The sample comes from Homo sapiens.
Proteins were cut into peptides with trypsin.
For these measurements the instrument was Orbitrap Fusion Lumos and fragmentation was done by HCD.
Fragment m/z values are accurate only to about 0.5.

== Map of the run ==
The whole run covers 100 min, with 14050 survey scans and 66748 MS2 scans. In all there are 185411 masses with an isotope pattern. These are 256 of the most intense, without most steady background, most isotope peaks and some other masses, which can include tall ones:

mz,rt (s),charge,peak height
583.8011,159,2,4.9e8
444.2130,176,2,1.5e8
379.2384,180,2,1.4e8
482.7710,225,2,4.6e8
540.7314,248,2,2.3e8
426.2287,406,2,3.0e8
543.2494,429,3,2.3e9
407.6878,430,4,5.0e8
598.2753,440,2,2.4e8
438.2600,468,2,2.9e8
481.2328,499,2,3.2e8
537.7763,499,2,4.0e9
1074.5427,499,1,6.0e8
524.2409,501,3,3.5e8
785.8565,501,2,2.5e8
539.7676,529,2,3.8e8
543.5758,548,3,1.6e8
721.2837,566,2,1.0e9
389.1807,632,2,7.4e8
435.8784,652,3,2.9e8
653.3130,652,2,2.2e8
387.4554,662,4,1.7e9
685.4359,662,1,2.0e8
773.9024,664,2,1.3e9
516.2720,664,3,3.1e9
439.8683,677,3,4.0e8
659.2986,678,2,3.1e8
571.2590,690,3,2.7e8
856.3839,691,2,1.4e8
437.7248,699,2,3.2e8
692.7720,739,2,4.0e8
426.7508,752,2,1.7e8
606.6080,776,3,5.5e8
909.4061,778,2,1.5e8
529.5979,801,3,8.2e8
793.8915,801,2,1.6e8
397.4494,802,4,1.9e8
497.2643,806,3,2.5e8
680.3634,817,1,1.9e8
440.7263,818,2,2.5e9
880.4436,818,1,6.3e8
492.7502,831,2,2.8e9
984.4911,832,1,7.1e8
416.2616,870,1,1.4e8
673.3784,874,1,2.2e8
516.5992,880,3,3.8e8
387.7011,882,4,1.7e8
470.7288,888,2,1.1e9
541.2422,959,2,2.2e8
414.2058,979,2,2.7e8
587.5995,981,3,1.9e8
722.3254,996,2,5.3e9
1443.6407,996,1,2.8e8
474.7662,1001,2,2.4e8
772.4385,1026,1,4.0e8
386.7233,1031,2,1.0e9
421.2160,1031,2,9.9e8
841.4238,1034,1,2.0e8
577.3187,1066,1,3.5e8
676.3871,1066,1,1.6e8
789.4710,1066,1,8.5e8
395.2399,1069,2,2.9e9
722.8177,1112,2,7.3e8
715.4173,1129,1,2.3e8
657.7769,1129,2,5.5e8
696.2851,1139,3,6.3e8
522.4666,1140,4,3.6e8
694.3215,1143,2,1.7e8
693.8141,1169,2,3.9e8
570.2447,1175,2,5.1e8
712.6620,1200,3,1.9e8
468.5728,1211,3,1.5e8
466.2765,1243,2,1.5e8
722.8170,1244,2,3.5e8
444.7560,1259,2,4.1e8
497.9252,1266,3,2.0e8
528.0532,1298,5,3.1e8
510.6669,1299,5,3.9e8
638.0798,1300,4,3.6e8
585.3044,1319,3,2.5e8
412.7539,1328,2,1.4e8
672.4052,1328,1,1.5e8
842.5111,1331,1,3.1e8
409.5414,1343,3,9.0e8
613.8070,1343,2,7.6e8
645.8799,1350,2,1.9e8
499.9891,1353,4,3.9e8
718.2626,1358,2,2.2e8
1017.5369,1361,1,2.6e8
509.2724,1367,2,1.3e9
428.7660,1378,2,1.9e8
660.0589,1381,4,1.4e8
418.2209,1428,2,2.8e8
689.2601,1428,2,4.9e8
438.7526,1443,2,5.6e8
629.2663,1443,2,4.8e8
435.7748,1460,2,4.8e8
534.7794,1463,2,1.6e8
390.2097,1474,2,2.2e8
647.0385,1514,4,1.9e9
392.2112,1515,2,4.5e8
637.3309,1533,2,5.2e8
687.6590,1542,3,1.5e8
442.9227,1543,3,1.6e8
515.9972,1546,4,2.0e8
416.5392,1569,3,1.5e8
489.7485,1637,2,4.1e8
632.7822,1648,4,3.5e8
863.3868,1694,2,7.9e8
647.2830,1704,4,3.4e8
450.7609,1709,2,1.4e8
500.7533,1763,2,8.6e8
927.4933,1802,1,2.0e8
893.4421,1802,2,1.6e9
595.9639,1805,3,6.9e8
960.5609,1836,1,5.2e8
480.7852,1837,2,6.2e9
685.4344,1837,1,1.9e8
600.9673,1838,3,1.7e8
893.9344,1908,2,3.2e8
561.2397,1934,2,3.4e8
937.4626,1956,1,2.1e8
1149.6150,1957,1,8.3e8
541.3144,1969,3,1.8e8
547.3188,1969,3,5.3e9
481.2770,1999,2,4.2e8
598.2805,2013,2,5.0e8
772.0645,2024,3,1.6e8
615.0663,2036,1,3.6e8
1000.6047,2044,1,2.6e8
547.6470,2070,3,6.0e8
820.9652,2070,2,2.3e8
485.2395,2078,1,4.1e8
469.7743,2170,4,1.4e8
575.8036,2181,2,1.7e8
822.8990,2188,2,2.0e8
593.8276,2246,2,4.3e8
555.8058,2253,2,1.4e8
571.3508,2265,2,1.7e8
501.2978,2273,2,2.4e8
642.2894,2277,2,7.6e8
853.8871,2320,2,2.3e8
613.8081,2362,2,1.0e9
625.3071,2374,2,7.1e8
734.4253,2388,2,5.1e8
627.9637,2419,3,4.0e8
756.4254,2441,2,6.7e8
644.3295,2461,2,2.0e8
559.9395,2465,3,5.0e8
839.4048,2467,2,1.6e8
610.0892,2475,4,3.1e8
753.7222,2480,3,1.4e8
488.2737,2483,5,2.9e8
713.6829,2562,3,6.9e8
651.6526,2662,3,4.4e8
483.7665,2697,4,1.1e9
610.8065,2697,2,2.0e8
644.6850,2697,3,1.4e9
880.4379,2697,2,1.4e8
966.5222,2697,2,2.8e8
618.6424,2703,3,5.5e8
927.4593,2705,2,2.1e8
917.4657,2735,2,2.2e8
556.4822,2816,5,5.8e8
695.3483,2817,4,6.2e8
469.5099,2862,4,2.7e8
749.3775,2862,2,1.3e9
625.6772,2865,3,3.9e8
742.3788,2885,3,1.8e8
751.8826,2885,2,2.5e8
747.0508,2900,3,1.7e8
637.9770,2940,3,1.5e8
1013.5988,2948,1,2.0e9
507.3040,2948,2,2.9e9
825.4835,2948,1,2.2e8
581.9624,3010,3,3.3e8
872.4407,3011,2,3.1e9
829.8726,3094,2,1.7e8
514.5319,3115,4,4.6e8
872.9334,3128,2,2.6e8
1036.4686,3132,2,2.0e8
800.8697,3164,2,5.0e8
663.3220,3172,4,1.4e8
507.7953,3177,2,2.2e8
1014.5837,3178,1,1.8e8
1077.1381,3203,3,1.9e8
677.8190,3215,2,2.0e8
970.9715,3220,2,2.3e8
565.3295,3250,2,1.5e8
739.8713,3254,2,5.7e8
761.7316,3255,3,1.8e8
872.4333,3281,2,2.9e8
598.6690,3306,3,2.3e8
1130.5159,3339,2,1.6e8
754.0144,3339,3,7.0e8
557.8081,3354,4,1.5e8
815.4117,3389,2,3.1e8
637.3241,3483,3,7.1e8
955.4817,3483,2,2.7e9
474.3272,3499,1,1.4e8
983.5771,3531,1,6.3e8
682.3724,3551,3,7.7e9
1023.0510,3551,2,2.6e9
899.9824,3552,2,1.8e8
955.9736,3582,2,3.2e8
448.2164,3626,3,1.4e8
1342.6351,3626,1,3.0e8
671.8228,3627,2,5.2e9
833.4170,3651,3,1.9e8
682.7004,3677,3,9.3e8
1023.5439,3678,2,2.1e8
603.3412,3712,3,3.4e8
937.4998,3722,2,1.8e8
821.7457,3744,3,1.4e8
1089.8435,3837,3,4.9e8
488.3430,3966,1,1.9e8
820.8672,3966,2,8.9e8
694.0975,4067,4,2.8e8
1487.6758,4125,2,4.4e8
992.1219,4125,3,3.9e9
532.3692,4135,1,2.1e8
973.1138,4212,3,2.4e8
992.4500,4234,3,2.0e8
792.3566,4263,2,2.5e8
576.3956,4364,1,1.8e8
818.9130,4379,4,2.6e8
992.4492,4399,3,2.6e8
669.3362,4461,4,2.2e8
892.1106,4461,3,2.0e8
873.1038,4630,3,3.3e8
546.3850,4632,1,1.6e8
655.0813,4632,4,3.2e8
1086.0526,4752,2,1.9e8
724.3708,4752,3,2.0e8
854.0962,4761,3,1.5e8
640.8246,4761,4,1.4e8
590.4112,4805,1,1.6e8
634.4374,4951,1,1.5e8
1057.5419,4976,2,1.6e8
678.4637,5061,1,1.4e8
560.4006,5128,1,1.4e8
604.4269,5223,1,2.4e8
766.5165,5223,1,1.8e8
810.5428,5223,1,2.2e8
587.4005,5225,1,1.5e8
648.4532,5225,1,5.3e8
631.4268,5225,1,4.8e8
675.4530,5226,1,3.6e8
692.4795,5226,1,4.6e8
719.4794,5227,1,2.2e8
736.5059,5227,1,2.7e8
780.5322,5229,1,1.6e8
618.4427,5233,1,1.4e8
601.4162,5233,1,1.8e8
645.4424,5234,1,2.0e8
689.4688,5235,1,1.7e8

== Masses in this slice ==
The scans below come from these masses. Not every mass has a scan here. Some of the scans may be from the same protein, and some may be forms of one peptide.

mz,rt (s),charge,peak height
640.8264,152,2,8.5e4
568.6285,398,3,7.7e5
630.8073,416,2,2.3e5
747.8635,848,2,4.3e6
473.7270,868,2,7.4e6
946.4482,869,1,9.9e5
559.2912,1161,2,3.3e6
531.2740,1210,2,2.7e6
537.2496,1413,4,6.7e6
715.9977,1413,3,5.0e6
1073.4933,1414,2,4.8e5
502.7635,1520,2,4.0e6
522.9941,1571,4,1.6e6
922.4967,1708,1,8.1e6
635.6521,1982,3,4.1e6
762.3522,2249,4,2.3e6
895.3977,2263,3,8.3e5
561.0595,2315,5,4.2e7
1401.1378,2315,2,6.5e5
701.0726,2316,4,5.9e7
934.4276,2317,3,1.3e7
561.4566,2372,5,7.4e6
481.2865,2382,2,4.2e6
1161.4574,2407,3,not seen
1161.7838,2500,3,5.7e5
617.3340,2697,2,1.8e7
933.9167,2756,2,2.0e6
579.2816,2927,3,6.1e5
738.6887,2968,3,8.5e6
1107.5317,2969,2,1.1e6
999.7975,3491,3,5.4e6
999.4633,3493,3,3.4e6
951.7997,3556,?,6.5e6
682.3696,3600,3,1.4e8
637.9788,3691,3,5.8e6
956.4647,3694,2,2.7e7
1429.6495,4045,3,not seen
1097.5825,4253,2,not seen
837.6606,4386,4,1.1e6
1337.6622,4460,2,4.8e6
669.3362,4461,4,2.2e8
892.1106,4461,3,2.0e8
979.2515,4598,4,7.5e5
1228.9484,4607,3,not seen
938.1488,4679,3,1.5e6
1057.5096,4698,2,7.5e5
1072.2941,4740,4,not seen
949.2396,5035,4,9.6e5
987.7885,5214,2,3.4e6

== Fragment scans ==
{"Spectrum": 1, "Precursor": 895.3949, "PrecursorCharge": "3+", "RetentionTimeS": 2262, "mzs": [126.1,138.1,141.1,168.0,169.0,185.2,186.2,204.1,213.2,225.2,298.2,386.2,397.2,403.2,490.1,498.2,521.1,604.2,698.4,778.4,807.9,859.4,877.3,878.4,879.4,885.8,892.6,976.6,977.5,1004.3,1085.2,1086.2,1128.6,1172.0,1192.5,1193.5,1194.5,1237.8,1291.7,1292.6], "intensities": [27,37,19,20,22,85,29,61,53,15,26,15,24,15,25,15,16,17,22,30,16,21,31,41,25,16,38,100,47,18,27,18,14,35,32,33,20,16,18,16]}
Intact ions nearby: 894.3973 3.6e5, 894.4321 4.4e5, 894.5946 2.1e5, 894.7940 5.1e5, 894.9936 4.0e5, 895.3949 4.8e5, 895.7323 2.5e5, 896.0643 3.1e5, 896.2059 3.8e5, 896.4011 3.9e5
Peptide call: LVESSGC[Carbamidomethyl]PALDC[Carbamidomethyl]PESHQITLSHSC[Carbamidomethyl]
P(correct): 0.90
Protein: Protein kinase C-binding protein NELL2 (NELL2, Q99435)
Peak assignments:
a2 185.2
b2 213.2
y3 403.2
y4 490.1
b5-H2O 498.2
y12++ 698.4
y13++ 778.4
y15++ 892.6
y17++ 976.6
y19++ 1085.2
y20++ 1128.6
y21++ 1172.0

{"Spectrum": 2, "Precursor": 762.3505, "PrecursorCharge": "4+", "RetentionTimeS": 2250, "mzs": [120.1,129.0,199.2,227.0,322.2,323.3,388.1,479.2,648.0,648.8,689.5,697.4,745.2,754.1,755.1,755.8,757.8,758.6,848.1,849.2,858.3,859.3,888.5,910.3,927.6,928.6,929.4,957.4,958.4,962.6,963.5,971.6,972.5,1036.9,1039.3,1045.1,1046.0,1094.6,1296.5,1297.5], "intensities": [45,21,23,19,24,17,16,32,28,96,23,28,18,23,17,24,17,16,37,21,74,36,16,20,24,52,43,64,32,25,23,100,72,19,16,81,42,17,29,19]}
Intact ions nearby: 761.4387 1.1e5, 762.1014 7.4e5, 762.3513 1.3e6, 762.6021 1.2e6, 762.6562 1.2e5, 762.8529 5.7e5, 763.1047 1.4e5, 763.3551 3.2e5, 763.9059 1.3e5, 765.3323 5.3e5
Peptide call: SRWQQ[Deamidated]GNVFSC[Carbamidomethyl]SVMHEALHNHYTQK with an M+1 precursor
P(correct): 0.40
Also possible: SRWQ[Deamidated]QGNVFSC[Carbamidomethyl]SVMHEALHNHYTQK with an M+1 precursor - 0.40; anything else - 0.20
Protein: Immunoglobulin gamma-1 heavy chain (P0DOX5) (or a close relative), if the peptide is right
Peak assignments for the first candidate:
Imm-F 120.1
y1-H2O 129.0
b2-NH3 227.0
b8++ 479.2
y16+++ 648.0
y11++ 689.5
parent-H2O++++ 757.8
y14++ 848.1
b7 858.3
b7 iso1 859.3
y7-NH3 910.3
y7 927.6
b8 957.4
b8 iso1 958.4
y16-H2O++ 962.6
y16++ 971.6
y17++ 1045.1
y18++ or y9-NH3 1094.6

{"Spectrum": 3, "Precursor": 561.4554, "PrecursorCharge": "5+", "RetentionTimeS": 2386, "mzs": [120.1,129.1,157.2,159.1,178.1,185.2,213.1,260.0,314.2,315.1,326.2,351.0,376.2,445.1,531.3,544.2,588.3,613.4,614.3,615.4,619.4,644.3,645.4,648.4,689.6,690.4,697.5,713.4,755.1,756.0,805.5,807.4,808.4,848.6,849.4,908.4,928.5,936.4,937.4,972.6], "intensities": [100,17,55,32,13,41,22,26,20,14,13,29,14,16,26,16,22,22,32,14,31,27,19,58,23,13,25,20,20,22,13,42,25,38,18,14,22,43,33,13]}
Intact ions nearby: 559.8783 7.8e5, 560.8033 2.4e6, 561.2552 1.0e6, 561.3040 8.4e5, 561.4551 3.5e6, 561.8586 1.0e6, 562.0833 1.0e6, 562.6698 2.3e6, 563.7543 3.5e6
Peptide call: WQQGNVFSC[Carbamidomethyl]SVMHEALHNHYTQ[Deamidated]K with an M+1 precursor
P(correct): 0.50
Also possible: WQQGNVFSC[Carbamidomethyl]SVMHEALHN[Deamidated]HYTQ[Deamidated]K - 0.05; anything else - 0.45
Protein: Immunoglobulin gamma-1 heavy chain (P0DOX5) (or a close relative), if the peptide is right
Peak assignments for the first candidate:
Imm-F 120.1
y1-H2O 129.1
Imm-W 159.1
b5 614.3
b5 iso1 615.4
y15+++ 619.4
y16+++ 648.4
y17+++ 697.5
b6 713.4
b19+++ or y12++ 755.1
y14++ 848.6
y7 or y15++ 928.5

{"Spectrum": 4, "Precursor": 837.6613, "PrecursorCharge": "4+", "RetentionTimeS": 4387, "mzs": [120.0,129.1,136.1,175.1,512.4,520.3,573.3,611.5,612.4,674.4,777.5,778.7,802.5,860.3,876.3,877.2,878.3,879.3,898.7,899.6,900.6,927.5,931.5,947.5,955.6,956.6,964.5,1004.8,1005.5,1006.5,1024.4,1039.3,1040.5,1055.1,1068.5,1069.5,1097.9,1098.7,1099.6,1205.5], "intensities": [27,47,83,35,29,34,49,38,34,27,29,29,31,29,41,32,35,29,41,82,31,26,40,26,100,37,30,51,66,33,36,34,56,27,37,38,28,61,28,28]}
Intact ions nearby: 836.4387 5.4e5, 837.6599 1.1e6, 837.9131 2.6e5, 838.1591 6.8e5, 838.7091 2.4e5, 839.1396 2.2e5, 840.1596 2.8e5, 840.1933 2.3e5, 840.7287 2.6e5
Peptide call: RM[Oxidation]PC[Carbamidomethyl]AEDYLSVVLN[Deamidated]QLC[Carbamidomethyl]VLHEKTPVSDR with an M+1 precursor
P(correct): 0.65
Also possible: RM[Oxidation]PC[Carbamidomethyl]AEDYLSVVLNQ[Deamidated]LC[Carbamidomethyl]VLHEKTPVSDR with an M+1 precursor - 0.20; anything else - 0.15
Protein: Albumin (ALB, P02768)
Peak assignments for the first candidate:
a1 129.1
Imm-Y 136.1
y1 175.1
b8++ 520.3
y5 573.3
y6 674.4
y13++ 777.5
y7 802.5
b7 876.3
y15++ 898.7
y8 931.5
y16++ 955.6
y17++ 1004.8
b8 1039.3
y9 1068.5
y19++ 1097.9

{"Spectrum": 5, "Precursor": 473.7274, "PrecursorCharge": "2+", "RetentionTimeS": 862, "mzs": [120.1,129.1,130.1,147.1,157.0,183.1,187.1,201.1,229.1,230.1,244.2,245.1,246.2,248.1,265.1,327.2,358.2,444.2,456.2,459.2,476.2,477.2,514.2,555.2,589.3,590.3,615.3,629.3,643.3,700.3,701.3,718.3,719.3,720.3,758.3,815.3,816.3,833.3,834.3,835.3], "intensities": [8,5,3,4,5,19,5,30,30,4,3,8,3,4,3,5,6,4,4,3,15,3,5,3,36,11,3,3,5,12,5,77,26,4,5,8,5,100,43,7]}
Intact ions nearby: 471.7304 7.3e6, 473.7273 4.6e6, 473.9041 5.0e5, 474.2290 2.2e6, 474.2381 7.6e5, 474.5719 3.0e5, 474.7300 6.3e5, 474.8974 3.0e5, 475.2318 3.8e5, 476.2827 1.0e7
Peptide call: LDELRDEG
P(correct): 0.99
Protein: Albumin (ALB, P02768)
Peak assignments:
y2-H2O 187.1
a2 201.1
b2 229.1
b3 358.2
y4-NH3 459.2
y4 476.2
y4 iso1 477.2
y5 589.3
y5 iso1 590.3
y6-H2O 700.3
y6 718.3
y6 iso1 719.3
y7-H2O 815.3
y7 833.3
y7 iso1 834.3

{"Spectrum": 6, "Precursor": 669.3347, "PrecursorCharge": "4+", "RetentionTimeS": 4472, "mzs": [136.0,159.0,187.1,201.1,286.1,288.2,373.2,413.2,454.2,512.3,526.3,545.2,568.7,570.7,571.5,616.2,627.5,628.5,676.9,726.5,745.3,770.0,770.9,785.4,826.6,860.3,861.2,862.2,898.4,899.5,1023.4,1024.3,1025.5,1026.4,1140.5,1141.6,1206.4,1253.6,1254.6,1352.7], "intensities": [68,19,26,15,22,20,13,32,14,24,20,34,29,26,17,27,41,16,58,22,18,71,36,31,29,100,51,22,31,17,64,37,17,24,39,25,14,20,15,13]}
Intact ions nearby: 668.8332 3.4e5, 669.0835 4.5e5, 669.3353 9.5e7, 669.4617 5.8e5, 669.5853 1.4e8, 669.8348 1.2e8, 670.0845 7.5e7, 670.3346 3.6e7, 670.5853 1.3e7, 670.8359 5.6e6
Peptide call: RMPC[Carbamidomethyl]AEDYLSVVLNQLC[Carbamidomethyl]VLHEK
P(correct): 0.99
Protein: Albumin (ALB, P02768)
Peak assignments:
Imm-Y 136.0
b2 288.2
b6++ 373.2
y3 413.2
b8++ 512.3
y4 526.3
b4 545.2
b9++ 568.7
y9++ 570.7
b5 616.2
y10++ 627.5
y11++ 676.9
y12++ 726.5
b6 745.3
y13++ 770.0
y6 785.4
y14++ 826.6
b7 860.3
b7 iso1 861.2
y7 898.4
y7 iso1 899.5
b8 1023.4
b8 iso1 1024.3
y8 1026.4
y9 1140.5
y9 iso1 1141.6
b10-NH3 1206.4
y10 1253.6
y10 iso1 1254.6
y11 1352.7

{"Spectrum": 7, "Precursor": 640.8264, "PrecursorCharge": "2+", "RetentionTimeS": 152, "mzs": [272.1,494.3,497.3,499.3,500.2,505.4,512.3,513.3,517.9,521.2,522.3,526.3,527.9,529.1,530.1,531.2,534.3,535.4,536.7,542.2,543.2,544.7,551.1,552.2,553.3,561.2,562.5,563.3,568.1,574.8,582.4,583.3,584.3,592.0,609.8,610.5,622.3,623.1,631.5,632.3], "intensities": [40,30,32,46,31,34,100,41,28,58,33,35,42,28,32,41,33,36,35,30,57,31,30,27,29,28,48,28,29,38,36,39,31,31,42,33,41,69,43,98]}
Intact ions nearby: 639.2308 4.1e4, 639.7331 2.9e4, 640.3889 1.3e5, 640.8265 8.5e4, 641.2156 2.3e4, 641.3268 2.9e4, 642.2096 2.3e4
Peptide call: RDPQGRPDSPR
P(correct): 0.45
Also possible: anything else - 0.55
Protein: Metabotropic glycine receptor (GPR158, Q5T848), if the peptide is right
Peak assignments:
y2 or b2 272.1
b4 497.3
y9++ or b9++ 505.4
y5-H2O 553.3

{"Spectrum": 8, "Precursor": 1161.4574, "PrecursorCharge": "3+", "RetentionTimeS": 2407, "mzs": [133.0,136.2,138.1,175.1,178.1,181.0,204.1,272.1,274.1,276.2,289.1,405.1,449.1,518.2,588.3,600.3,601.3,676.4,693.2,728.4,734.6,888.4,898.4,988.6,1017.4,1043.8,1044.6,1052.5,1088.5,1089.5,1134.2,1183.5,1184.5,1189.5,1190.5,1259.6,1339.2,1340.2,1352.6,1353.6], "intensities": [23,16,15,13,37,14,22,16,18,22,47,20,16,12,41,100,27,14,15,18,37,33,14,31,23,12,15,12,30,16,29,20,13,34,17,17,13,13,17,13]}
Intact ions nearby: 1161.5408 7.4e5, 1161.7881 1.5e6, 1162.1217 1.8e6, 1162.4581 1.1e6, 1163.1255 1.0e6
Peptide call: C[Carbamidomethyl]QC[Carbamidomethyl]DELC[Carbamidomethyl]SYYQSC[Carbamidomethyl]C[Carbamidomethyl]TDYTAEC[Carbamidomethyl]KPQVTR
P(correct): 0.99
Protein: Vitronectin (VTN, P04004)
Peak assignments:
a1 133.0
Imm-Y 136.2
y1 175.1
b2-NH3 272.1
y2 276.2
b2 289.1
b3 449.1
y5 600.3
y5 iso1 601.3
b5 693.2
y6 728.4
y12++ 734.6
y7 888.4
y16++ 988.6
y8 1017.4
y17++ 1052.5
y9 1088.5
y9 iso1 1089.5
y18++ 1134.2
y10 1189.5
y10 iso1 1190.5
y21++ 1339.2
y11 1352.6
y11 iso1 1353.6

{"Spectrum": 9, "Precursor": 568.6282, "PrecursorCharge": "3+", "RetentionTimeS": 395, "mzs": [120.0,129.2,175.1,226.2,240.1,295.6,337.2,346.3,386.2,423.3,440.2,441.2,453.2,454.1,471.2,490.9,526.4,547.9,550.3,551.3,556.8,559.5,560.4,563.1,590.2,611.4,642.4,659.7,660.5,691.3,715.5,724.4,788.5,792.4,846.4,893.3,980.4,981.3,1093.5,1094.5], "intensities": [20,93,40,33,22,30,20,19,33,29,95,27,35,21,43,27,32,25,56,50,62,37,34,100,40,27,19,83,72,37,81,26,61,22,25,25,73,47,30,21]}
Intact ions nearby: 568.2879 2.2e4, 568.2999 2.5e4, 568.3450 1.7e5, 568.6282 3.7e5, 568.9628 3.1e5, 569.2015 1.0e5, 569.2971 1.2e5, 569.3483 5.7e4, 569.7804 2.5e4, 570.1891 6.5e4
Peptide call: KKEPQISTTTHYN[Deamidated]R
P(correct): 0.98
Protein: Receptor-type tyrosine-protein phosphatase zeta (PTPRZ1, P23471)
Peak assignments:
b2++ 129.2
y1 175.1
b2-NH3 240.1
y4++ 295.6
y5++ 346.3
b3 386.2
y11+++ 440.2
y3 453.2
y8++ 490.9
y4 590.2
b5 611.4
y11++ 659.7
y5 691.3
b6 or y12++ 724.4
y13++ 788.5
y6 792.4
y7 893.3
y8 980.4
y8 iso1 981.3
y9 1093.5
y9 iso1 1094.5

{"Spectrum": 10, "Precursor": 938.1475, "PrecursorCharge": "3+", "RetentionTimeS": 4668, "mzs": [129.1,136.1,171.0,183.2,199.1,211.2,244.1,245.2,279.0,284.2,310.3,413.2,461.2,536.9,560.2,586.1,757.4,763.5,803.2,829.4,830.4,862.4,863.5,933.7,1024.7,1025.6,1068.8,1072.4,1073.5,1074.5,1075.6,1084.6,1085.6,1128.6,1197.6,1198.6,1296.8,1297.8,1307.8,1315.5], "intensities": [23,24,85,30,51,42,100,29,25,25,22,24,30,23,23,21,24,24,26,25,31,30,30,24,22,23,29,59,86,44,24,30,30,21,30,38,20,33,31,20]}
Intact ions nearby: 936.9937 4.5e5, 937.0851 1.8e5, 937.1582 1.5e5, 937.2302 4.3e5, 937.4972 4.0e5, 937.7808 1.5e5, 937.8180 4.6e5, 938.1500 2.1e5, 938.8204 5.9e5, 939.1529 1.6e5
Peptide call: VVSMDENFHPLN[Deamidated]ELIPLVYIQDPK with an M+1 precursor
P(correct): 0.70
Also possible: anything else - 0.30
Protein: Alpha-2-macroglobulin (A2M, P01023), if the peptide is right
Peak assignments:
y1-H2O 129.1
Imm-Y 136.1
a2 171.0
b2 199.1
y2 244.1
y9++ 536.9
b13++ 757.4
y6 763.5
y7 862.4
y9 1072.4
y20++ 1198.6

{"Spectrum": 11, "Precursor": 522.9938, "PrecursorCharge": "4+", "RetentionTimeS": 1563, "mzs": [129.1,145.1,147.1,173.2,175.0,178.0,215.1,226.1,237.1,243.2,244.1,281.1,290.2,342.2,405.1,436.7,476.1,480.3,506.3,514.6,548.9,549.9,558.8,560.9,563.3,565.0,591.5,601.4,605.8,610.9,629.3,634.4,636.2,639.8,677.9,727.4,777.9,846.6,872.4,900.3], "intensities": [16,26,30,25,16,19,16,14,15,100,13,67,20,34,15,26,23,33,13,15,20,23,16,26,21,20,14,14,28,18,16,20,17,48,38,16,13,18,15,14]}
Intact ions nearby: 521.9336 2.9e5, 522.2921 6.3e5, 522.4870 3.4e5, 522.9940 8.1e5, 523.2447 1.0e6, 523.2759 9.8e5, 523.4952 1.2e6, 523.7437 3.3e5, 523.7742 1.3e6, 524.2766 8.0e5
Peptide call: ATPQHTVSFTCESHGFSPR
P(correct): 0.99
Protein: Tyrosine-protein phosphatase non-receptor type substrate 1 (SIRPA, P78324) (or a close relative)
Peak assignments:
a2 145.1
b2 173.2
y1 175.0
y3-NH3 342.2
y4 506.3
y10++ 560.9
y5 563.3
y11++ 634.4
b6 636.2
y17+++ 639.8
y12++ 677.9
y13++ 727.4
y14++ 777.9
y15++ 846.6
b17-H2O++ 900.3

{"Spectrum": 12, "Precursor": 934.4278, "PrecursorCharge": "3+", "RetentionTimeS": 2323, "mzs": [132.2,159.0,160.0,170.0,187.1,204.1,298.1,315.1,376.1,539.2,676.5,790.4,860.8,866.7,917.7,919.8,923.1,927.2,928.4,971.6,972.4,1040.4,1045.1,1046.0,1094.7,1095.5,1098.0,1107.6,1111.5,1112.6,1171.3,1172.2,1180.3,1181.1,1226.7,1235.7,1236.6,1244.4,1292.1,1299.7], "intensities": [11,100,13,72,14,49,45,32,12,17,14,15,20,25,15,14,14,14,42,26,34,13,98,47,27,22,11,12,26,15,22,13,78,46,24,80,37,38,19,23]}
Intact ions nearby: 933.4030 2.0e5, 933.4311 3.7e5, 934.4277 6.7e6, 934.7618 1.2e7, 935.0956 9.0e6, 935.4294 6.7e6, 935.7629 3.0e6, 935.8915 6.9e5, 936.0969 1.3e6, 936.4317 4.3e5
Peptide call: WQQGNVFSC[Carbamidomethyl]SVMHEALHNHYTQK
P(correct): 0.99
Protein: Immunoglobulin gamma-1 heavy chain (P0DOX5) (or a close relative)
Peak assignments:
Imm-W 159.0
b2-NH3 298.1
b2 315.1
y3 376.1
y4 539.2
y5 676.5
y6 790.4
y7 927.2
y16++ 971.6
y8 1040.4
y17++ 1045.1
y18++ 1094.7
b9 1107.6
y9 1111.5
y9 iso1 1112.6
y20++ 1180.3
y21++ 1244.4

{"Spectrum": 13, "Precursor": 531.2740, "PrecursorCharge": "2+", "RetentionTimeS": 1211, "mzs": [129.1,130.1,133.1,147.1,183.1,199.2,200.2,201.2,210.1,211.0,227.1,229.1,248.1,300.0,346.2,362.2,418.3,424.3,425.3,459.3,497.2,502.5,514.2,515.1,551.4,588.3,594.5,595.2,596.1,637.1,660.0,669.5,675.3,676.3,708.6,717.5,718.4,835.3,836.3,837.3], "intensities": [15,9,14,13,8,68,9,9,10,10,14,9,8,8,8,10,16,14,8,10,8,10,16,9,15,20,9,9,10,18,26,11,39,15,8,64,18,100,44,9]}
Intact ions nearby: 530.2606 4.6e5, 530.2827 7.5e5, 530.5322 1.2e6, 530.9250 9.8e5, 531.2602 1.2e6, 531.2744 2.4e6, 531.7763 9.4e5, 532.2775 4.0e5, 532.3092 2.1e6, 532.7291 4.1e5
Peptide call: LIC[Carbamidomethyl]SELNGR
P(correct): 0.99
Protein: Calsyntenin-1 (CLSTN1, O94985)
Peak assignments:
a2 199.2
b2 227.1
y3 346.2
y7++ 418.3
y4 459.3
y5 588.3
y6 675.3
y6 iso1 676.3
y7 835.3
y7 iso1 836.3

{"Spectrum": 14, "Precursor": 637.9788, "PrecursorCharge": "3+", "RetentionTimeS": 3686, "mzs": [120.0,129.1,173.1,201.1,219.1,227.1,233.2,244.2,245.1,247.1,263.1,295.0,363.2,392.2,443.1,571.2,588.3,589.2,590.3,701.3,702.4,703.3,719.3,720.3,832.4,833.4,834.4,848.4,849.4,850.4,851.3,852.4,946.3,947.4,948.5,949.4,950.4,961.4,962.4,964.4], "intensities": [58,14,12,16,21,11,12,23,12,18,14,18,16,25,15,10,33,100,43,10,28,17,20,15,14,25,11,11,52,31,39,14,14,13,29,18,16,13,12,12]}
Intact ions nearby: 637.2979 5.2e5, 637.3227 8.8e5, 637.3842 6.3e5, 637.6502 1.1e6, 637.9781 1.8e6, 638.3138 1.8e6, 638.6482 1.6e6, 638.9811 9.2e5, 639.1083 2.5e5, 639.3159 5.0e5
Peptide call: AQ[Deamidated]GFTEDTIVFLPQ[Deamidated]TDK
P(correct): 0.95
Protein: Prostaglandin-H2 D-isomerase (PTGDS, P41222)
Peak assignments:
Imm-F 120.0
y1-H2O 129.1
a2 173.1
b2 201.1
y2-H2O 244.2
y3 363.2
y5-H2O 571.2
y5 589.2
y5 iso1 590.3
y6 702.4
y7-NH3 832.4
b8-H2O 833.4
b8-H2O iso1 834.4
y7 849.4
y7 iso1 850.4
b8 851.3
b8 iso1 852.4
y8 948.5
y8 iso1 949.4
b9 964.4

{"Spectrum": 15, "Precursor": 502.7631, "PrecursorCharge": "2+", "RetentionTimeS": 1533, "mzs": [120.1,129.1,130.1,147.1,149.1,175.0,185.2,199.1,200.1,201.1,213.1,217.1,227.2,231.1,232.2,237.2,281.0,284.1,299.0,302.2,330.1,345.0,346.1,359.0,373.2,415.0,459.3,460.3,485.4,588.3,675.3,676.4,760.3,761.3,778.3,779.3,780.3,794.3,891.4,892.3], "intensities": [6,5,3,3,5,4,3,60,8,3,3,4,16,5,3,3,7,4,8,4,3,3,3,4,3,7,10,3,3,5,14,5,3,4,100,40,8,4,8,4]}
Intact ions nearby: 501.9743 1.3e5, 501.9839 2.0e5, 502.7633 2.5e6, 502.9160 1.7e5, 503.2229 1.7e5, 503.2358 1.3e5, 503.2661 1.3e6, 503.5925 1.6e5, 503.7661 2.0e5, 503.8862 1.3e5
Relative to scan 13, this peptide measures about 57.02 Da lighter. Recurring here: scan 13's b2, y3, y4, y5 and y6. Moved by the same mass: that scan's y7 to 778.3.
Peptide call: LICSELNGR
P(correct): 0.99
Protein: Calsyntenin-1 (CLSTN1, O94985)
Peak assignments:
y1 175.0
a2 199.1
b2 227.2
a3 302.2
b3 330.1
y3 346.1
y4 459.3
y4 iso1 460.3
y5 588.3
y6 675.3
y6 iso1 676.4
y7-H2O 760.3
y7-NH3 761.3
y7 778.3
y7 iso1 779.3
y8 891.4
y8 iso1 892.3

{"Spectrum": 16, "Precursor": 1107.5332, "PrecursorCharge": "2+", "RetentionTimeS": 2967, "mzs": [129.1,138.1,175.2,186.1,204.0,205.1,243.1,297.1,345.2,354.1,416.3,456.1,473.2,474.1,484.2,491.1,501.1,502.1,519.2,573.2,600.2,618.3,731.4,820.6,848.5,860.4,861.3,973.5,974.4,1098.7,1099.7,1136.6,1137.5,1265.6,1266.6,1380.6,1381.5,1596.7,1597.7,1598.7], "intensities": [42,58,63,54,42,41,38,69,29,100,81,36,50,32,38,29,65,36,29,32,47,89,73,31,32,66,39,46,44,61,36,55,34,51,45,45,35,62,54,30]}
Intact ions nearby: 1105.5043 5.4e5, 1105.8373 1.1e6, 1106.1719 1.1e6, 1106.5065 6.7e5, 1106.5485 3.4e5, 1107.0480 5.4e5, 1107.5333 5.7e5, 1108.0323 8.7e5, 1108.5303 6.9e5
Peptide call: EGQGFVSEDEYLEISDIKR
P(correct): 0.99
Protein: Opioid-binding protein/cell adhesion molecule (OPCML, Q14982)
Peak assignments:
y1 175.2
b3-H2O 297.1
b4-H2O 354.1
y3 416.3
a5 491.1
b5-H2O 501.1
b5 519.2
b6-H2O 600.2
y5 or b6 618.3
y6 731.4
y14++ 848.5
y7 860.4
y7 iso1 861.3
y8 973.5
parent-H2O++ 1098.7
y9 1136.6
y9 iso1 1137.5
y10 1265.6
y10 iso1 1266.6
y11 1380.6
y11 iso1 1381.5
y13 1596.7
y13 iso1 1597.7

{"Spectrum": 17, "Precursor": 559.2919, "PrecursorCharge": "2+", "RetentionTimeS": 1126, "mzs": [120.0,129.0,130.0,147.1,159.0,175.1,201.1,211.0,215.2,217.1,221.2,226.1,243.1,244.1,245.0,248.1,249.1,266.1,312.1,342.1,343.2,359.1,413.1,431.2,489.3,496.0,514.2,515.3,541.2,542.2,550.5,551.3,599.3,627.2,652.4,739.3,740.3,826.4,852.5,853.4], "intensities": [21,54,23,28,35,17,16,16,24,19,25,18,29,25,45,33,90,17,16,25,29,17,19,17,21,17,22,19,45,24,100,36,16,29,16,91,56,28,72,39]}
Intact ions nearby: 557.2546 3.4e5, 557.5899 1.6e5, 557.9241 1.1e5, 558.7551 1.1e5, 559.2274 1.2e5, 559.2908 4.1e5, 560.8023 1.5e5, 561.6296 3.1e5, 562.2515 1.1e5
Peptide call: QHISYLNSR
P(correct): 0.99
Protein: Calsyntenin-1 (CLSTN1, O94985)
Peak assignments:
y1 175.1
b2-H2O 248.1
b2-NH3 249.1
b2 266.1
y3-NH3 359.1
y4 489.3
parent-H2O++ 550.5
y5 652.4
y6 739.3
y6 iso1 740.3
y7 852.5
y7 iso1 853.4

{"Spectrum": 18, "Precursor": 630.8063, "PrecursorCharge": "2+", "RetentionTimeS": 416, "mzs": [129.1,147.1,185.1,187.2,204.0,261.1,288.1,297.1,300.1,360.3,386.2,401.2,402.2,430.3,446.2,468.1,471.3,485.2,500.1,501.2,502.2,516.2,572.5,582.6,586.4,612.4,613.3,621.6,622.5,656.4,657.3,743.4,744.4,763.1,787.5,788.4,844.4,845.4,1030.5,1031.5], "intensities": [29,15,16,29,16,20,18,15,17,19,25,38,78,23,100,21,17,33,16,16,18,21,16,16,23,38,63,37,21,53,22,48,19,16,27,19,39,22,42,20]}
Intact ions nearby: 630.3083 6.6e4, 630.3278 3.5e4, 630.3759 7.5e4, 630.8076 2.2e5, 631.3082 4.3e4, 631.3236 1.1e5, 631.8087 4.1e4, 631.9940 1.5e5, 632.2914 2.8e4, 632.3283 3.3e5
Peptide call: ETGETSPAQVNK
P(correct): 0.99
Protein: Neurocan core protein (NCAN, O14594)
Peak assignments:
y1-H2O 129.1
y1 147.1
y2 261.1
b3 288.1
y3 360.3
y4-NH3 471.3
y10++ 516.2
parent-H2O++ 621.6
y6 656.4
y6 iso1 657.3
y7 743.4
y7 iso1 744.4
y8 844.4
y8 iso1 845.4
y10 1030.5
y10 iso1 1031.5

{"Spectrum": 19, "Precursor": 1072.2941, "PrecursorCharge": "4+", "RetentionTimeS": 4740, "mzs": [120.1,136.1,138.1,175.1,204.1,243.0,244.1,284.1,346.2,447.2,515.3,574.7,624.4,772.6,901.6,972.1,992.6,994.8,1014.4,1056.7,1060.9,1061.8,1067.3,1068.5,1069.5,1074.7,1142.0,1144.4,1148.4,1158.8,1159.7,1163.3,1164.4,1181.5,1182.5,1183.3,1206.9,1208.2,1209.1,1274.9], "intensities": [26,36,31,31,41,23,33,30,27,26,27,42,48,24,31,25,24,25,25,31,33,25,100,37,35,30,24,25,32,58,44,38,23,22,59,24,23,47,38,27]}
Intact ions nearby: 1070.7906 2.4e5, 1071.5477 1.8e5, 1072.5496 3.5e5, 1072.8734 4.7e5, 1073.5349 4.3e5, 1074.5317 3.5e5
Peptide call: YSLTYIYTGLSKHVEDVPAFQALGSLNDLQFFRYNSK with an M+1 precursor
P(correct): 0.40
Also possible: anything else - 0.60
Protein: Zinc-alpha-2-glycoprotein (AZGP1, P25311), if the peptide is right
Peak assignments:
Imm-F 120.1
Imm-Y 136.1
b3-H2O 346.2
b4-H2O 447.2
y15++ 901.6
y18++ 1074.7
y20++ 1158.8
y31+++ 1182.5
b21++ or b32+++ 1206.9
y21++ 1208.2

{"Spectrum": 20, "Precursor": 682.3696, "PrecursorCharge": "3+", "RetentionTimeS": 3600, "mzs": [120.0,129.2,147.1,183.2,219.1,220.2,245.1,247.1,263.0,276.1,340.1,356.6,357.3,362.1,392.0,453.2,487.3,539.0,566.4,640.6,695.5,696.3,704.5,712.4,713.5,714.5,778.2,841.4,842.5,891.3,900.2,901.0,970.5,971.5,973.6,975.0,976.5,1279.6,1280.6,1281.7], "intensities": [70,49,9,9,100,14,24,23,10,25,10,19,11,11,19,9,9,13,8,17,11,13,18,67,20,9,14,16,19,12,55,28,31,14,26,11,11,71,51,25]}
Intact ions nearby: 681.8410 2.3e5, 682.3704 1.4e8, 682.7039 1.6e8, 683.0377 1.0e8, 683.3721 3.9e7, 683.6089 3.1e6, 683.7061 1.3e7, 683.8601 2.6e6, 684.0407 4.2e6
Peptide call: VFDEFKPLVEEPQNLIK
P(correct): 0.99
Protein: Albumin (ALB, P02768)
Peak assignments:
Imm-F 120.0
y1-H2O 129.2
y1 147.1
a2 219.1
b2 247.1
b3 362.1
y4 487.3
y11++ 640.6
y12-H2O++ 695.5
y12++ 704.5
y6 712.4
y6 iso1 713.5
y13++ 778.2
y7 841.4
y14++ 842.5
y15++ 900.2
y8 970.5
y8 iso1 971.5
y16++ 973.6
b8 976.5
y11 1279.6
y11 iso1 1280.6

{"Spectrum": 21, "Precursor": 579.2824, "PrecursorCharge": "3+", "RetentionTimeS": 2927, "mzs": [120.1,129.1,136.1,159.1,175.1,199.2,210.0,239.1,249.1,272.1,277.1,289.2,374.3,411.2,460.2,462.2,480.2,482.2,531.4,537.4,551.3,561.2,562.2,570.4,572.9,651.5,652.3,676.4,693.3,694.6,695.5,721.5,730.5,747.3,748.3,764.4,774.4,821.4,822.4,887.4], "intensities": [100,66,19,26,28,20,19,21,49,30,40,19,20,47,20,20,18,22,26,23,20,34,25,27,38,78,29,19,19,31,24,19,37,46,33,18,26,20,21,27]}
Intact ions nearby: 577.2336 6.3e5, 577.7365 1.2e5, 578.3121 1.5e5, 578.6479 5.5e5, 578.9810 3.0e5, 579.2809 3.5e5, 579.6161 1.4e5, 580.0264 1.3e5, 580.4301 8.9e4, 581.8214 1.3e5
Peptide call: FEASPMWLQDMKPR
P(correct): 0.99
Protein: V-set and transmembrane domain-containing protein 2A (VSTM2A, Q8TAG5)
Peak assignments:
Imm-F 120.1
Imm-W 159.1
y1 175.1
a2 249.1
y2 272.1
b2 277.1
b8++ 482.2
y4 531.4
y8++ 537.4
y10++ 651.5
y11++ 694.6
y12-H2O++ 721.5
y12++ 730.5
y6 774.4
y7 887.4

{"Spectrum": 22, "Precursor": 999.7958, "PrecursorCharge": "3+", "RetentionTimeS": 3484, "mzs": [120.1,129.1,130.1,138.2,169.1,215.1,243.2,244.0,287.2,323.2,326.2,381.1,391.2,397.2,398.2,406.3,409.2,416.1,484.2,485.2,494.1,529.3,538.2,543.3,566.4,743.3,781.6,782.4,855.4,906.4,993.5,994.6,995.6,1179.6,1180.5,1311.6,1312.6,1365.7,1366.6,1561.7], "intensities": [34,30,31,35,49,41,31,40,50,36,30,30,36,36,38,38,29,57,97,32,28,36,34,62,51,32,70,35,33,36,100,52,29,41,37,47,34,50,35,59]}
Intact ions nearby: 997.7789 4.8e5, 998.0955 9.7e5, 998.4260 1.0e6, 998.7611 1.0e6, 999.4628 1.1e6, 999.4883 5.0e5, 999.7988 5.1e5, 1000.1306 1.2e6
Peptide call: N[Deamidated]GNELSDFQTNVDPVGESVSYSIHSTAK with an M+1 precursor
P(correct): 0.75
Also possible: N[Deamidated]GNELSDFQ[Deamidated]TNVDPVGESVSYSIHSTAK - 0.10; anything else - 0.15
Protein: Tyrosine-protein phosphatase non-receptor type substrate 1 (SIRPA, P78324)
Peak assignments for the first candidate:
Imm-F 120.1
y1-H2O 129.1
b3 287.2
b4-H2O 398.2
y4 406.3
b4 416.1
b5 529.3
y5 543.3
y7 743.3
y15++ 781.6
y8 906.4
y9 993.5
y9 iso1 994.6
y11 1179.6
y11 iso1 1180.5
y13 1365.7
y13 iso1 1366.6
y15 1561.7

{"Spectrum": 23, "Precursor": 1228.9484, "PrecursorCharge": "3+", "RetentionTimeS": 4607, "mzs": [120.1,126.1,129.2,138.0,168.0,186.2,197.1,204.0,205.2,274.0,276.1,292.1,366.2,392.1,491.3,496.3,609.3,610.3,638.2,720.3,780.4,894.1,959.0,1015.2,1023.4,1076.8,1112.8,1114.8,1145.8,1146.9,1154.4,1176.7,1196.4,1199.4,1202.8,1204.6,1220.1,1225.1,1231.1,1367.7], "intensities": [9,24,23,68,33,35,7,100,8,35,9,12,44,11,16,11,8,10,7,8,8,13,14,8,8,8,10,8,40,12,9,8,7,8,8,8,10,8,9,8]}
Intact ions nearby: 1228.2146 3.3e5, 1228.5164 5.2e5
Peptide call: VFDEFKPLVEEPQ[Deamidated]NLIKQNC[Carbamidomethyl]ELFEQLGEYK
P(correct): 0.25
Also possible: VFDEFKPLVEEPQNLIKQNC[Carbamidomethyl]ELFEQLGEYK with an M+1 precursor - 0.20; VFDEFKPLVEEPQNLIKQ[Deamidated]NC[Carbamidomethyl]ELFEQLGEYK - 0.15; VFDEFKPLVEEPQNLIKQNC[Carbamidomethyl]ELFEQ[Deamidated]LGEYK - 0.10; anything else - 0.30
Protein: Albumin (ALB, P02768), if the peptide is right
Peak assignments for the first candidate:
Imm-F 120.1
y1-H2O 129.2
y2-H2O 292.1
b4 491.3
y4 496.3
y5 609.3
a5 610.3
b5 638.2
y6-NH3 720.3
b13++ 780.4
b15++ 894.1
b10 1204.6

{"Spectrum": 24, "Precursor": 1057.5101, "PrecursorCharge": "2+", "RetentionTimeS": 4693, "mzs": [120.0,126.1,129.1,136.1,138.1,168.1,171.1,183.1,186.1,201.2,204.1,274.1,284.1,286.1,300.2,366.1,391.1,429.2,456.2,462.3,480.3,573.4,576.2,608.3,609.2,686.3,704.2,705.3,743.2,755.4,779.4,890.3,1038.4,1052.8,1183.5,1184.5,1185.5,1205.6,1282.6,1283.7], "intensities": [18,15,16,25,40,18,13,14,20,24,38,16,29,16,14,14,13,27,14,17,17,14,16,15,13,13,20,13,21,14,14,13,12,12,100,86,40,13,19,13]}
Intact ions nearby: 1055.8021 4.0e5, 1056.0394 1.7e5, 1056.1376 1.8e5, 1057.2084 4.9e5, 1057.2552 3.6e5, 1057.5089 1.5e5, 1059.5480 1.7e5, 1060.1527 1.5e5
Peptide call: ILSC[Carbamidomethyl]EASAVPMAEFQWFK
P(correct): 0.90
Protein: Opioid-binding protein/cell adhesion molecule (OPCML, Q14982)
Peak assignments:
Imm-F 120.0
y1-H2O 129.1
a3 286.1
b4-H2O 456.2
y3-H2O 462.3
y3 480.3
y4 608.3
b7-H2O 743.2
y5 755.4
y9 1183.5
y9 iso1 1184.5
y10 1282.6
y10 iso1 1283.7

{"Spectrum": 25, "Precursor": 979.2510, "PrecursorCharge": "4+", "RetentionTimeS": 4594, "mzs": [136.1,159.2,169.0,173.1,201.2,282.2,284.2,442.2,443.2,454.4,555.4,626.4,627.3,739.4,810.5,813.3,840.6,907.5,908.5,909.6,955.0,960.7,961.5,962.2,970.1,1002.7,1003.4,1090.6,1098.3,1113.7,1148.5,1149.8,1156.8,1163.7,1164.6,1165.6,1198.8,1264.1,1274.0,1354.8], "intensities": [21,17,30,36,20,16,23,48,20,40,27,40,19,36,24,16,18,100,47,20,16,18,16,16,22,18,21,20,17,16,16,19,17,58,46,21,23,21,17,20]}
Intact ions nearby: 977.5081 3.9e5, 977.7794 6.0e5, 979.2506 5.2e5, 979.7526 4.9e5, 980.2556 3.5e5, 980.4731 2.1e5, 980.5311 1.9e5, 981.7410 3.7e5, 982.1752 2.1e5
Peptide call: TVGSEVQDSHSTSYPSLLSHLTSMYLNAPALALPVAR with an M+1 precursor
P(correct): 0.80
Also possible: anything else - 0.20
Protein: Alpha-mannosidase 2x (MAN2A2, P49641), if the peptide is right
Peak assignments:
Imm-Y 136.1
a2 173.1
b2 201.2
y4 442.2
y9++ 454.4
y5 555.4
y6 626.4
y6 iso1 627.3
y7 739.4
y8 810.5
y9 907.5
y9 iso1 908.5
y18-H2O++ or y10-H2O 960.7
b21++ 1113.7
b24-H2O++ 1264.1
b25++ 1354.8

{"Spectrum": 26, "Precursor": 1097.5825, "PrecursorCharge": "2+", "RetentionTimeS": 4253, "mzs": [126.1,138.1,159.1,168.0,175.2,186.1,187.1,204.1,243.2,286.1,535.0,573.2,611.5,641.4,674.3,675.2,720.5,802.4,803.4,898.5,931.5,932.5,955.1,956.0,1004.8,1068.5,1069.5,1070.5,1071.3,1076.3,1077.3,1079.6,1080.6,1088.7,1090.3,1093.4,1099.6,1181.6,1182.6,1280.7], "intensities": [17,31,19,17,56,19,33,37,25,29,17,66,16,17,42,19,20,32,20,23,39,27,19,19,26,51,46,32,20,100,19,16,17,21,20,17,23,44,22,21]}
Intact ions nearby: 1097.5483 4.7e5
Peptide call: SVVLNQLC[Carbamidomethyl]VLHEKTPVSDR
P(correct): 0.99
Protein: Albumin (ALB, P02768)
Peak assignments:
a2 159.1
y1 175.2
b2 187.1
b3 286.1
y9++ 535.0
y5 573.2
b6 641.4
y6 674.3
y6 iso1 675.2
y7 802.4
y7 iso1 803.4
y15++ 898.5
y8 931.5
y8 iso1 932.5
y16++ 955.1
y17++ 1004.8
y9 1068.5
parent-H2O++ 1088.7
y10 1181.6
y10 iso1 1182.6
y11 1280.7

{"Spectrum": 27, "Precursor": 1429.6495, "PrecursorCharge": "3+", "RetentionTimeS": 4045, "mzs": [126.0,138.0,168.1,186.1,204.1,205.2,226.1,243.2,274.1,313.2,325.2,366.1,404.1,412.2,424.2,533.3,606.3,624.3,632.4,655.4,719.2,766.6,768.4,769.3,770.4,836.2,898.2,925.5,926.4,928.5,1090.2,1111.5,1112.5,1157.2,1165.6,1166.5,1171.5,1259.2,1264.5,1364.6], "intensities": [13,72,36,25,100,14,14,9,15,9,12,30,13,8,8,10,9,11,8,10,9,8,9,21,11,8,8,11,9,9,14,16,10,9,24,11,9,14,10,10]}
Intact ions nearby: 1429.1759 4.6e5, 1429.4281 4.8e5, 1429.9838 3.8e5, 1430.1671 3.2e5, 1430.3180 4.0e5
Peptide call: AMC[Carbamidomethyl]GGELSEPAGVVLSPDWPQSYSPGQDC[Carbamidomethyl]VWGVHVQEEK with an M+1 precursor
P(correct): 0.90
Protein: Seizure 6-like protein 2 (SEZ6L2, Q6UXD5)
Peak assignments:
y4 533.3
y5 632.4
b7 719.2
y6 769.3
y6 iso1 770.4
y8 925.5
y9 1111.5
y9 iso1 1112.5
y20++ 1165.6
y23++ 1364.6

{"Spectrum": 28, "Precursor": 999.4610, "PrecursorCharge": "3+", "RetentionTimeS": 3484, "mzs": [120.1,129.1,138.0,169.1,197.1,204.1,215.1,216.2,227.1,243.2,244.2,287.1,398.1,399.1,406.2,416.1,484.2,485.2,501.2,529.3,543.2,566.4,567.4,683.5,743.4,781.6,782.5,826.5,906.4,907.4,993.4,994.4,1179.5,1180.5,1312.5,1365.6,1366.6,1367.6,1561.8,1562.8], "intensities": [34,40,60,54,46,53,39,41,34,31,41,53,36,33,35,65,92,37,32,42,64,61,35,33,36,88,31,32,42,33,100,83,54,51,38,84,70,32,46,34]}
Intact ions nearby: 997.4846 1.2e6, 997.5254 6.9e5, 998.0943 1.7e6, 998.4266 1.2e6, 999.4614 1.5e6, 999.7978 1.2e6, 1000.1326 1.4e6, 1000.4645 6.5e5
Peptide call: N[Deamidated]GNELSDFQTNVDPVGESVSYSIHSTAK
P(correct): 0.70
Also possible: NGN[Deamidated]ELSDFQTNVDPVGESVSYSIHSTAK - 0.15
Same sequence; the site is what is uncertain.
Protein: Tyrosine-protein phosphatase non-receptor type substrate 1 (SIRPA, P78324)
Peak assignments for the first candidate:
Imm-F 120.1
y1-H2O 129.1
b3 287.1
b4-H2O 398.1
y4 406.2
b4 416.1
b5 529.3
y5 543.2
y13++ 683.5
y7 743.4
y15++ 781.6
y8 906.4
y9 993.4
y11 1179.5
y11 iso1 1180.5
y13 1365.6
y13 iso1 1366.6
y15 1561.8
y15 iso1 1562.8

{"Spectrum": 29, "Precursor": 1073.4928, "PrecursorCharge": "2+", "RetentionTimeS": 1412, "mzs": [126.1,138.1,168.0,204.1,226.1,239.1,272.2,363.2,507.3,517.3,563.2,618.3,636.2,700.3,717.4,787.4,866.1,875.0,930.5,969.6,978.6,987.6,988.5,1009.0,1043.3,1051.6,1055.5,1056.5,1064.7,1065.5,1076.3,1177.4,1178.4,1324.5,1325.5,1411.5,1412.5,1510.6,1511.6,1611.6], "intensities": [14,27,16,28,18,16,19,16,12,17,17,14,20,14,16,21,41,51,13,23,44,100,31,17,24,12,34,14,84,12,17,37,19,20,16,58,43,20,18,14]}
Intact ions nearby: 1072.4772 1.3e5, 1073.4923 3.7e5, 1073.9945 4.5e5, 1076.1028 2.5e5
Compared with scan 11, the neutral mass is about 57.02 Da heavier. The peaks in common include scan 11's b6 and y5. Shifted by that mass, divided by the ion's charge: scan 11's y15++ to 875.0.
Peptide call: ATPQHTVSFTC[Carbamidomethyl]ESHGFSPR
P(correct): 0.99
Protein: Tyrosine-protein phosphatase non-receptor type substrate 1 (SIRPA, P78324) (or a close relative)
Peak assignments:
y2 272.2
a5 507.3
b5-H2O 517.3
y5 563.2
b6-H2O 618.3
b6 636.2
y6 700.3
b7-H2O 717.4
y7 787.4
y15-H2O++ 866.1
y15++ 875.0
y17-H2O++ 978.6
y17++ 987.6
parent-H2O++ 1064.7
y9 1076.3
y10 1177.4
y10 iso1 1178.4
y11 1324.5
y11 iso1 1325.5
y12 1411.5
y12 iso1 1412.5
y13 1510.6
y13 iso1 1511.6
y14 1611.6

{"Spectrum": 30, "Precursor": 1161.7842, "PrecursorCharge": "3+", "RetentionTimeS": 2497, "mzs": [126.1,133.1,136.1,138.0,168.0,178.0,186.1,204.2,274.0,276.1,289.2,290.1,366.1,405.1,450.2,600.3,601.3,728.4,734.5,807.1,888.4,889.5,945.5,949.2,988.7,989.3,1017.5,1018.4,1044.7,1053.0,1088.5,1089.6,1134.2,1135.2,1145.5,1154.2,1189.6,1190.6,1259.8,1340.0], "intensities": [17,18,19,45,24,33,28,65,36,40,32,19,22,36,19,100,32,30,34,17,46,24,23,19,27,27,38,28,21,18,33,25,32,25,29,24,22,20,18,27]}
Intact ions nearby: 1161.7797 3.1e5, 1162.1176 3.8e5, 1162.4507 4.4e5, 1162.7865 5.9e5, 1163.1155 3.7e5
Against scan 8, this peptide measures about 0.98 Da heavier. Shared peaks include that scan's y6, y7, y8, y9, y10, y12++, y16++ and y18++.
Peptide call: C[Carbamidomethyl]Q[Deamidated]C[Carbamidomethyl]DELC[Carbamidomethyl]SYYQSC[Carbamidomethyl]C[Carbamidomethyl]TDYTAEC[Carbamidomethyl]KPQVTR
P(correct): 0.70
Also possible: C[Carbamidomethyl]QC[Carbamidomethyl]DELC[Carbamidomethyl]SYYQ[Deamidated]SC[Carbamidomethyl]C[Carbamidomethyl]TDYTAEC[Carbamidomethyl]KPQVTR - 0.15
Same sequence; the site is what is uncertain.
Protein: Vitronectin (VTN, P04004)
Peak assignments for the first candidate:
Imm-Y 136.1
y2 276.1
b3 450.2
y5 600.3
y5 iso1 601.3
y6 728.4
y12++ 734.5
y7 888.4
y7 iso1 889.5
b7-H2O or b14-H2O++ 949.2
y16++ 988.7
y8 1017.5
y8 iso1 1018.4
y9 1088.5
y9 iso1 1089.6
y18++ 1134.2
y10 1189.6
y10 iso1 1190.6

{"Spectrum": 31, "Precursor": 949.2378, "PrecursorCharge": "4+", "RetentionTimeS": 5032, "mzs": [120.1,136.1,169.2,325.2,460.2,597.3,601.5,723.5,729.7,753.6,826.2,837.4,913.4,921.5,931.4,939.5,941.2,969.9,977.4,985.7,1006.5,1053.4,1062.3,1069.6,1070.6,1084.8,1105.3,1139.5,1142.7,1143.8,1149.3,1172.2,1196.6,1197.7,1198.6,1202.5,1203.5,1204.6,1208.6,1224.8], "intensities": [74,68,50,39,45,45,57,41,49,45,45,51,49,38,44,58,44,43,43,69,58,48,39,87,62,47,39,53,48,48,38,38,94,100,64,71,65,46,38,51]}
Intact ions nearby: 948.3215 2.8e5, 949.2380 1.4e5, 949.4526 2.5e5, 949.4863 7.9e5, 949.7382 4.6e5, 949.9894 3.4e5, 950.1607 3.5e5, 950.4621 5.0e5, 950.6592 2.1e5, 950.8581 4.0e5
Peptide call: YSLTYIYTGLSKHVEDVPAFQALGSLNDLQFFR with an M+1 precursor
P(correct): 0.85
Also possible: anything else - 0.15
Protein: Zinc-alpha-2-glycoprotein (AZGP1, P25311)
Peak assignments:
Imm-F 120.1
Imm-Y 136.1
y4 597.3
y7 939.5
b17++ 985.7
b19++ 1069.6
y9 1139.5
y10 1196.6
y21++ 1202.5

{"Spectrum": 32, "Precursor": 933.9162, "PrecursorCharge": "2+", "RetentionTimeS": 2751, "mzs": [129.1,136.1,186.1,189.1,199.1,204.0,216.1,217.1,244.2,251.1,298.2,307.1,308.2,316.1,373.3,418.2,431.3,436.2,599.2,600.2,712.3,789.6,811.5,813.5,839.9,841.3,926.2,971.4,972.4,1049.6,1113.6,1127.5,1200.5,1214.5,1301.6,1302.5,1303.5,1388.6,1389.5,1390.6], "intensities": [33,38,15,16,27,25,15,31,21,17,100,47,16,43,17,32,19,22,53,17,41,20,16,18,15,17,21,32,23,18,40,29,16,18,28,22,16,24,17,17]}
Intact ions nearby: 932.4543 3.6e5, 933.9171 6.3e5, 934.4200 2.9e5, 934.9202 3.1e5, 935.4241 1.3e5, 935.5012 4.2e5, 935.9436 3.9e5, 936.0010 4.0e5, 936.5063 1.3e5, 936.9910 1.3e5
Peptide call: N[Deamidated]TVYSSSGVC[Carbamidomethyl]VLYEC[Carbamidomethyl]K
P(correct): 0.98
Protein: Protein kinase C-binding protein NELL2 (NELL2, Q99435)
Peak assignments:
y1-H2O 129.1
Imm-Y 136.1
a2 189.1
b2-H2O 199.1
b2 217.1
b3-H2O 298.2
y2 307.1
b3 316.1
y3-H2O 418.2
y3 436.2
y4 599.2
y4 iso1 600.2
y5 712.3
y6 811.5
y7 971.4
y7 iso1 972.4
y9 1127.5
y10 1214.5
y11 1301.6
y11 iso1 1302.5
y12 1388.6
y12 iso1 1389.5

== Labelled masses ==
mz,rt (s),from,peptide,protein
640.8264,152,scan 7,RDPQGRPDSPR (only a guess),"GPR158, if the peptide is right"
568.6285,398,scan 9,KKEPQISTTTHYN[Deamidated]R,PTPRZ1
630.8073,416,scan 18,ETGETSPAQVNK,NCAN
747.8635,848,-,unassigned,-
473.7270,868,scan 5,LDELRDEG,ALB
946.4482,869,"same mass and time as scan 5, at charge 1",LDELRDEG,ALB
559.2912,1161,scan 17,QHISYLNSR,CLSTN1
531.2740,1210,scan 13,LIC[Carbamidomethyl]SELNGR,CLSTN1
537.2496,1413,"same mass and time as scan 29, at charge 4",ATPQHTVSFTC[Carbamidomethyl]ESHGFSPR,SIRPA (or a close relative)
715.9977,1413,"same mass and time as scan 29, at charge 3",ATPQHTVSFTC[Carbamidomethyl]ESHGFSPR,SIRPA (or a close relative)
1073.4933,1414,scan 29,ATPQHTVSFTC[Carbamidomethyl]ESHGFSPR,SIRPA (or a close relative)
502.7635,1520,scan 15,LICSELNGR,CLSTN1
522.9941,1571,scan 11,ATPQHTVSFTCESHGFSPR,SIRPA (or a close relative)
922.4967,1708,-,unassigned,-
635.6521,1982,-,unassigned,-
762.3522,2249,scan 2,SRWQQ[Deamidated]GNVFSC[Carbamidomethyl]SVMHEALHNHYTQK with an M+1 precursor (only a guess),"Immunoglobulin gamma-1 heavy chain (P0DOX5) (or a close relative), if the peptide is right"
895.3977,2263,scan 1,LVESSGC[Carbamidomethyl]PALDC[Carbamidomethyl]PESHQITLSHSC[Carbamidomethyl],NELL2
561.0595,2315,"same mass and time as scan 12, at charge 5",WQQGNVFSC[Carbamidomethyl]SVMHEALHNHYTQK,Immunoglobulin gamma-1 heavy chain (P0DOX5) (or a close relative)
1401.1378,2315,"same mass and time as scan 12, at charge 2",WQQGNVFSC[Carbamidomethyl]SVMHEALHNHYTQK,Immunoglobulin gamma-1 heavy chain (P0DOX5) (or a close relative)
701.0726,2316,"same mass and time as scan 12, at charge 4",WQQGNVFSC[Carbamidomethyl]SVMHEALHNHYTQK,Immunoglobulin gamma-1 heavy chain (P0DOX5) (or a close relative)
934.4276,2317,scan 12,WQQGNVFSC[Carbamidomethyl]SVMHEALHNHYTQK,Immunoglobulin gamma-1 heavy chain (P0DOX5) (or a close relative)
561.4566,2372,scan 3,WQQGNVFSC[Carbamidomethyl]SVMHEALHNHYTQ[Deamidated]K with an M+1 precursor (uncertain),"Immunoglobulin gamma-1 heavy chain (P0DOX5) (or a close relative), if the peptide is right"
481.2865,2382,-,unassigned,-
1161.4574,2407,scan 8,C[Carbamidomethyl]QC[Carbamidomethyl]DELC[Carbamidomethyl]SYYQSC[Carbamidomethyl]C[Carbamidomethyl]TDYTAEC[Carbamidomethyl]KPQVTR,VTN
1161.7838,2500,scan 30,C[Carbamidomethyl]Q[Deamidated]C[Carbamidomethyl]DELC[Carbamidomethyl]SYYQSC[Carbamidomethyl]C[Carbamidomethyl]TDYTAEC[Carbamidomethyl]KPQVTR (site uncertain),VTN
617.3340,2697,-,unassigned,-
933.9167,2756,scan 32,N[Deamidated]TVYSSSGVC[Carbamidomethyl]VLYEC[Carbamidomethyl]K,NELL2
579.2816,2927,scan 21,FEASPMWLQDMKPR,VSTM2A
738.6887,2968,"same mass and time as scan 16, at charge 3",EGQGFVSEDEYLEISDIKR,OPCML
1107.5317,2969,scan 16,EGQGFVSEDEYLEISDIKR,OPCML
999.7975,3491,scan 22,N[Deamidated]GNELSDFQTNVDPVGESVSYSIHSTAK with an M+1 precursor (modification uncertain),SIRPA
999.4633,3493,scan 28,N[Deamidated]GNELSDFQTNVDPVGESVSYSIHSTAK (site uncertain),SIRPA
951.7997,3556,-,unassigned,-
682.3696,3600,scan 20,VFDEFKPLVEEPQNLIK,ALB
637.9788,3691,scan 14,AQ[Deamidated]GFTEDTIVFLPQ[Deamidated]TDK,PTGDS
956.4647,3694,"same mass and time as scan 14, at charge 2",AQ[Deamidated]GFTEDTIVFLPQ[Deamidated]TDK,PTGDS
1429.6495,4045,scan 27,AMC[Carbamidomethyl]GGELSEPAGVVLSPDWPQSYSPGQDC[Carbamidomethyl]VWGVHVQEEK with an M+1 precursor,SEZ6L2
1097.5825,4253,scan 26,SVVLNQLC[Carbamidomethyl]VLHEKTPVSDR,ALB
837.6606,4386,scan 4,RM[Oxidation]PC[Carbamidomethyl]AEDYLSVVLN[Deamidated]QLC[Carbamidomethyl]VLHEKTPVSDR with an M+1 precursor (uncertain),ALB
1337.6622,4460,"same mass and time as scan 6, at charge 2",RMPC[Carbamidomethyl]AEDYLSVVLNQLC[Carbamidomethyl]VLHEK,ALB
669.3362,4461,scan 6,RMPC[Carbamidomethyl]AEDYLSVVLNQLC[Carbamidomethyl]VLHEK,ALB
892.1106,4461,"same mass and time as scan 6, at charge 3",RMPC[Carbamidomethyl]AEDYLSVVLNQLC[Carbamidomethyl]VLHEK,ALB
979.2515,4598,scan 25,TVGSEVQDSHSTSYPSLLSHLTSMYLNAPALALPVAR with an M+1 precursor (uncertain),"MAN2A2, if the peptide is right"
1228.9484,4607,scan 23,VFDEFKPLVEEPQ[Deamidated]NLIKQNC[Carbamidomethyl]ELFEQLGEYK (only a guess),"ALB, if the peptide is right"
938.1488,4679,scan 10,VVSMDENFHPLN[Deamidated]ELIPLVYIQDPK with an M+1 precursor (uncertain),"A2M, if the peptide is right"
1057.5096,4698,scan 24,ILSC[Carbamidomethyl]EASAVPMAEFQWFK,OPCML
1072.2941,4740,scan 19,YSLTYIYTGLSKHVEDVPAFQALGSLNDLQFFRYNSK with an M+1 precursor (only a guess),"AZGP1, if the peptide is right"
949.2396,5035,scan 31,YSLTYIYTGLSKHVEDVPAFQALGSLNDLQFFR with an M+1 precursor,AZGP1
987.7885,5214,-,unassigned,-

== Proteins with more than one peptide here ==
- Scans 1 and 32: 2 peptides of Protein kinase C-binding protein NELL2 (NELL2, Q99435). These scans cover residues 347-362 and 368-391 of its 816 residues.
- Scans 4, 5, 6, 20 and 26: 5 peptides of Albumin (ALB, P02768). These scans cover residues 206-213, 397-413 and 469-496 of its 609 residues. Scan 23 may belong here too.
- Scans 11, 22, 28 and 29: 2 peptides of Tyrosine-protein phosphatase non-receptor type substrate 1 (SIRPA, P78324). These scans cover residues 160-178 and 187-214 of its 504 residues. 1 of the peptides could also come from a close relative.
- Scans 13, 15 and 17: 2 peptides of Calsyntenin-1 (CLSTN1, O94985). These scans cover residues 603-611 and 792-800 of its 981 residues.
- Scans 16 and 24: 2 peptides of Opioid-binding protein/cell adhesion molecule (OPCML, Q14982). These scans cover residues 176-194 and 241-258 of its 345 residues.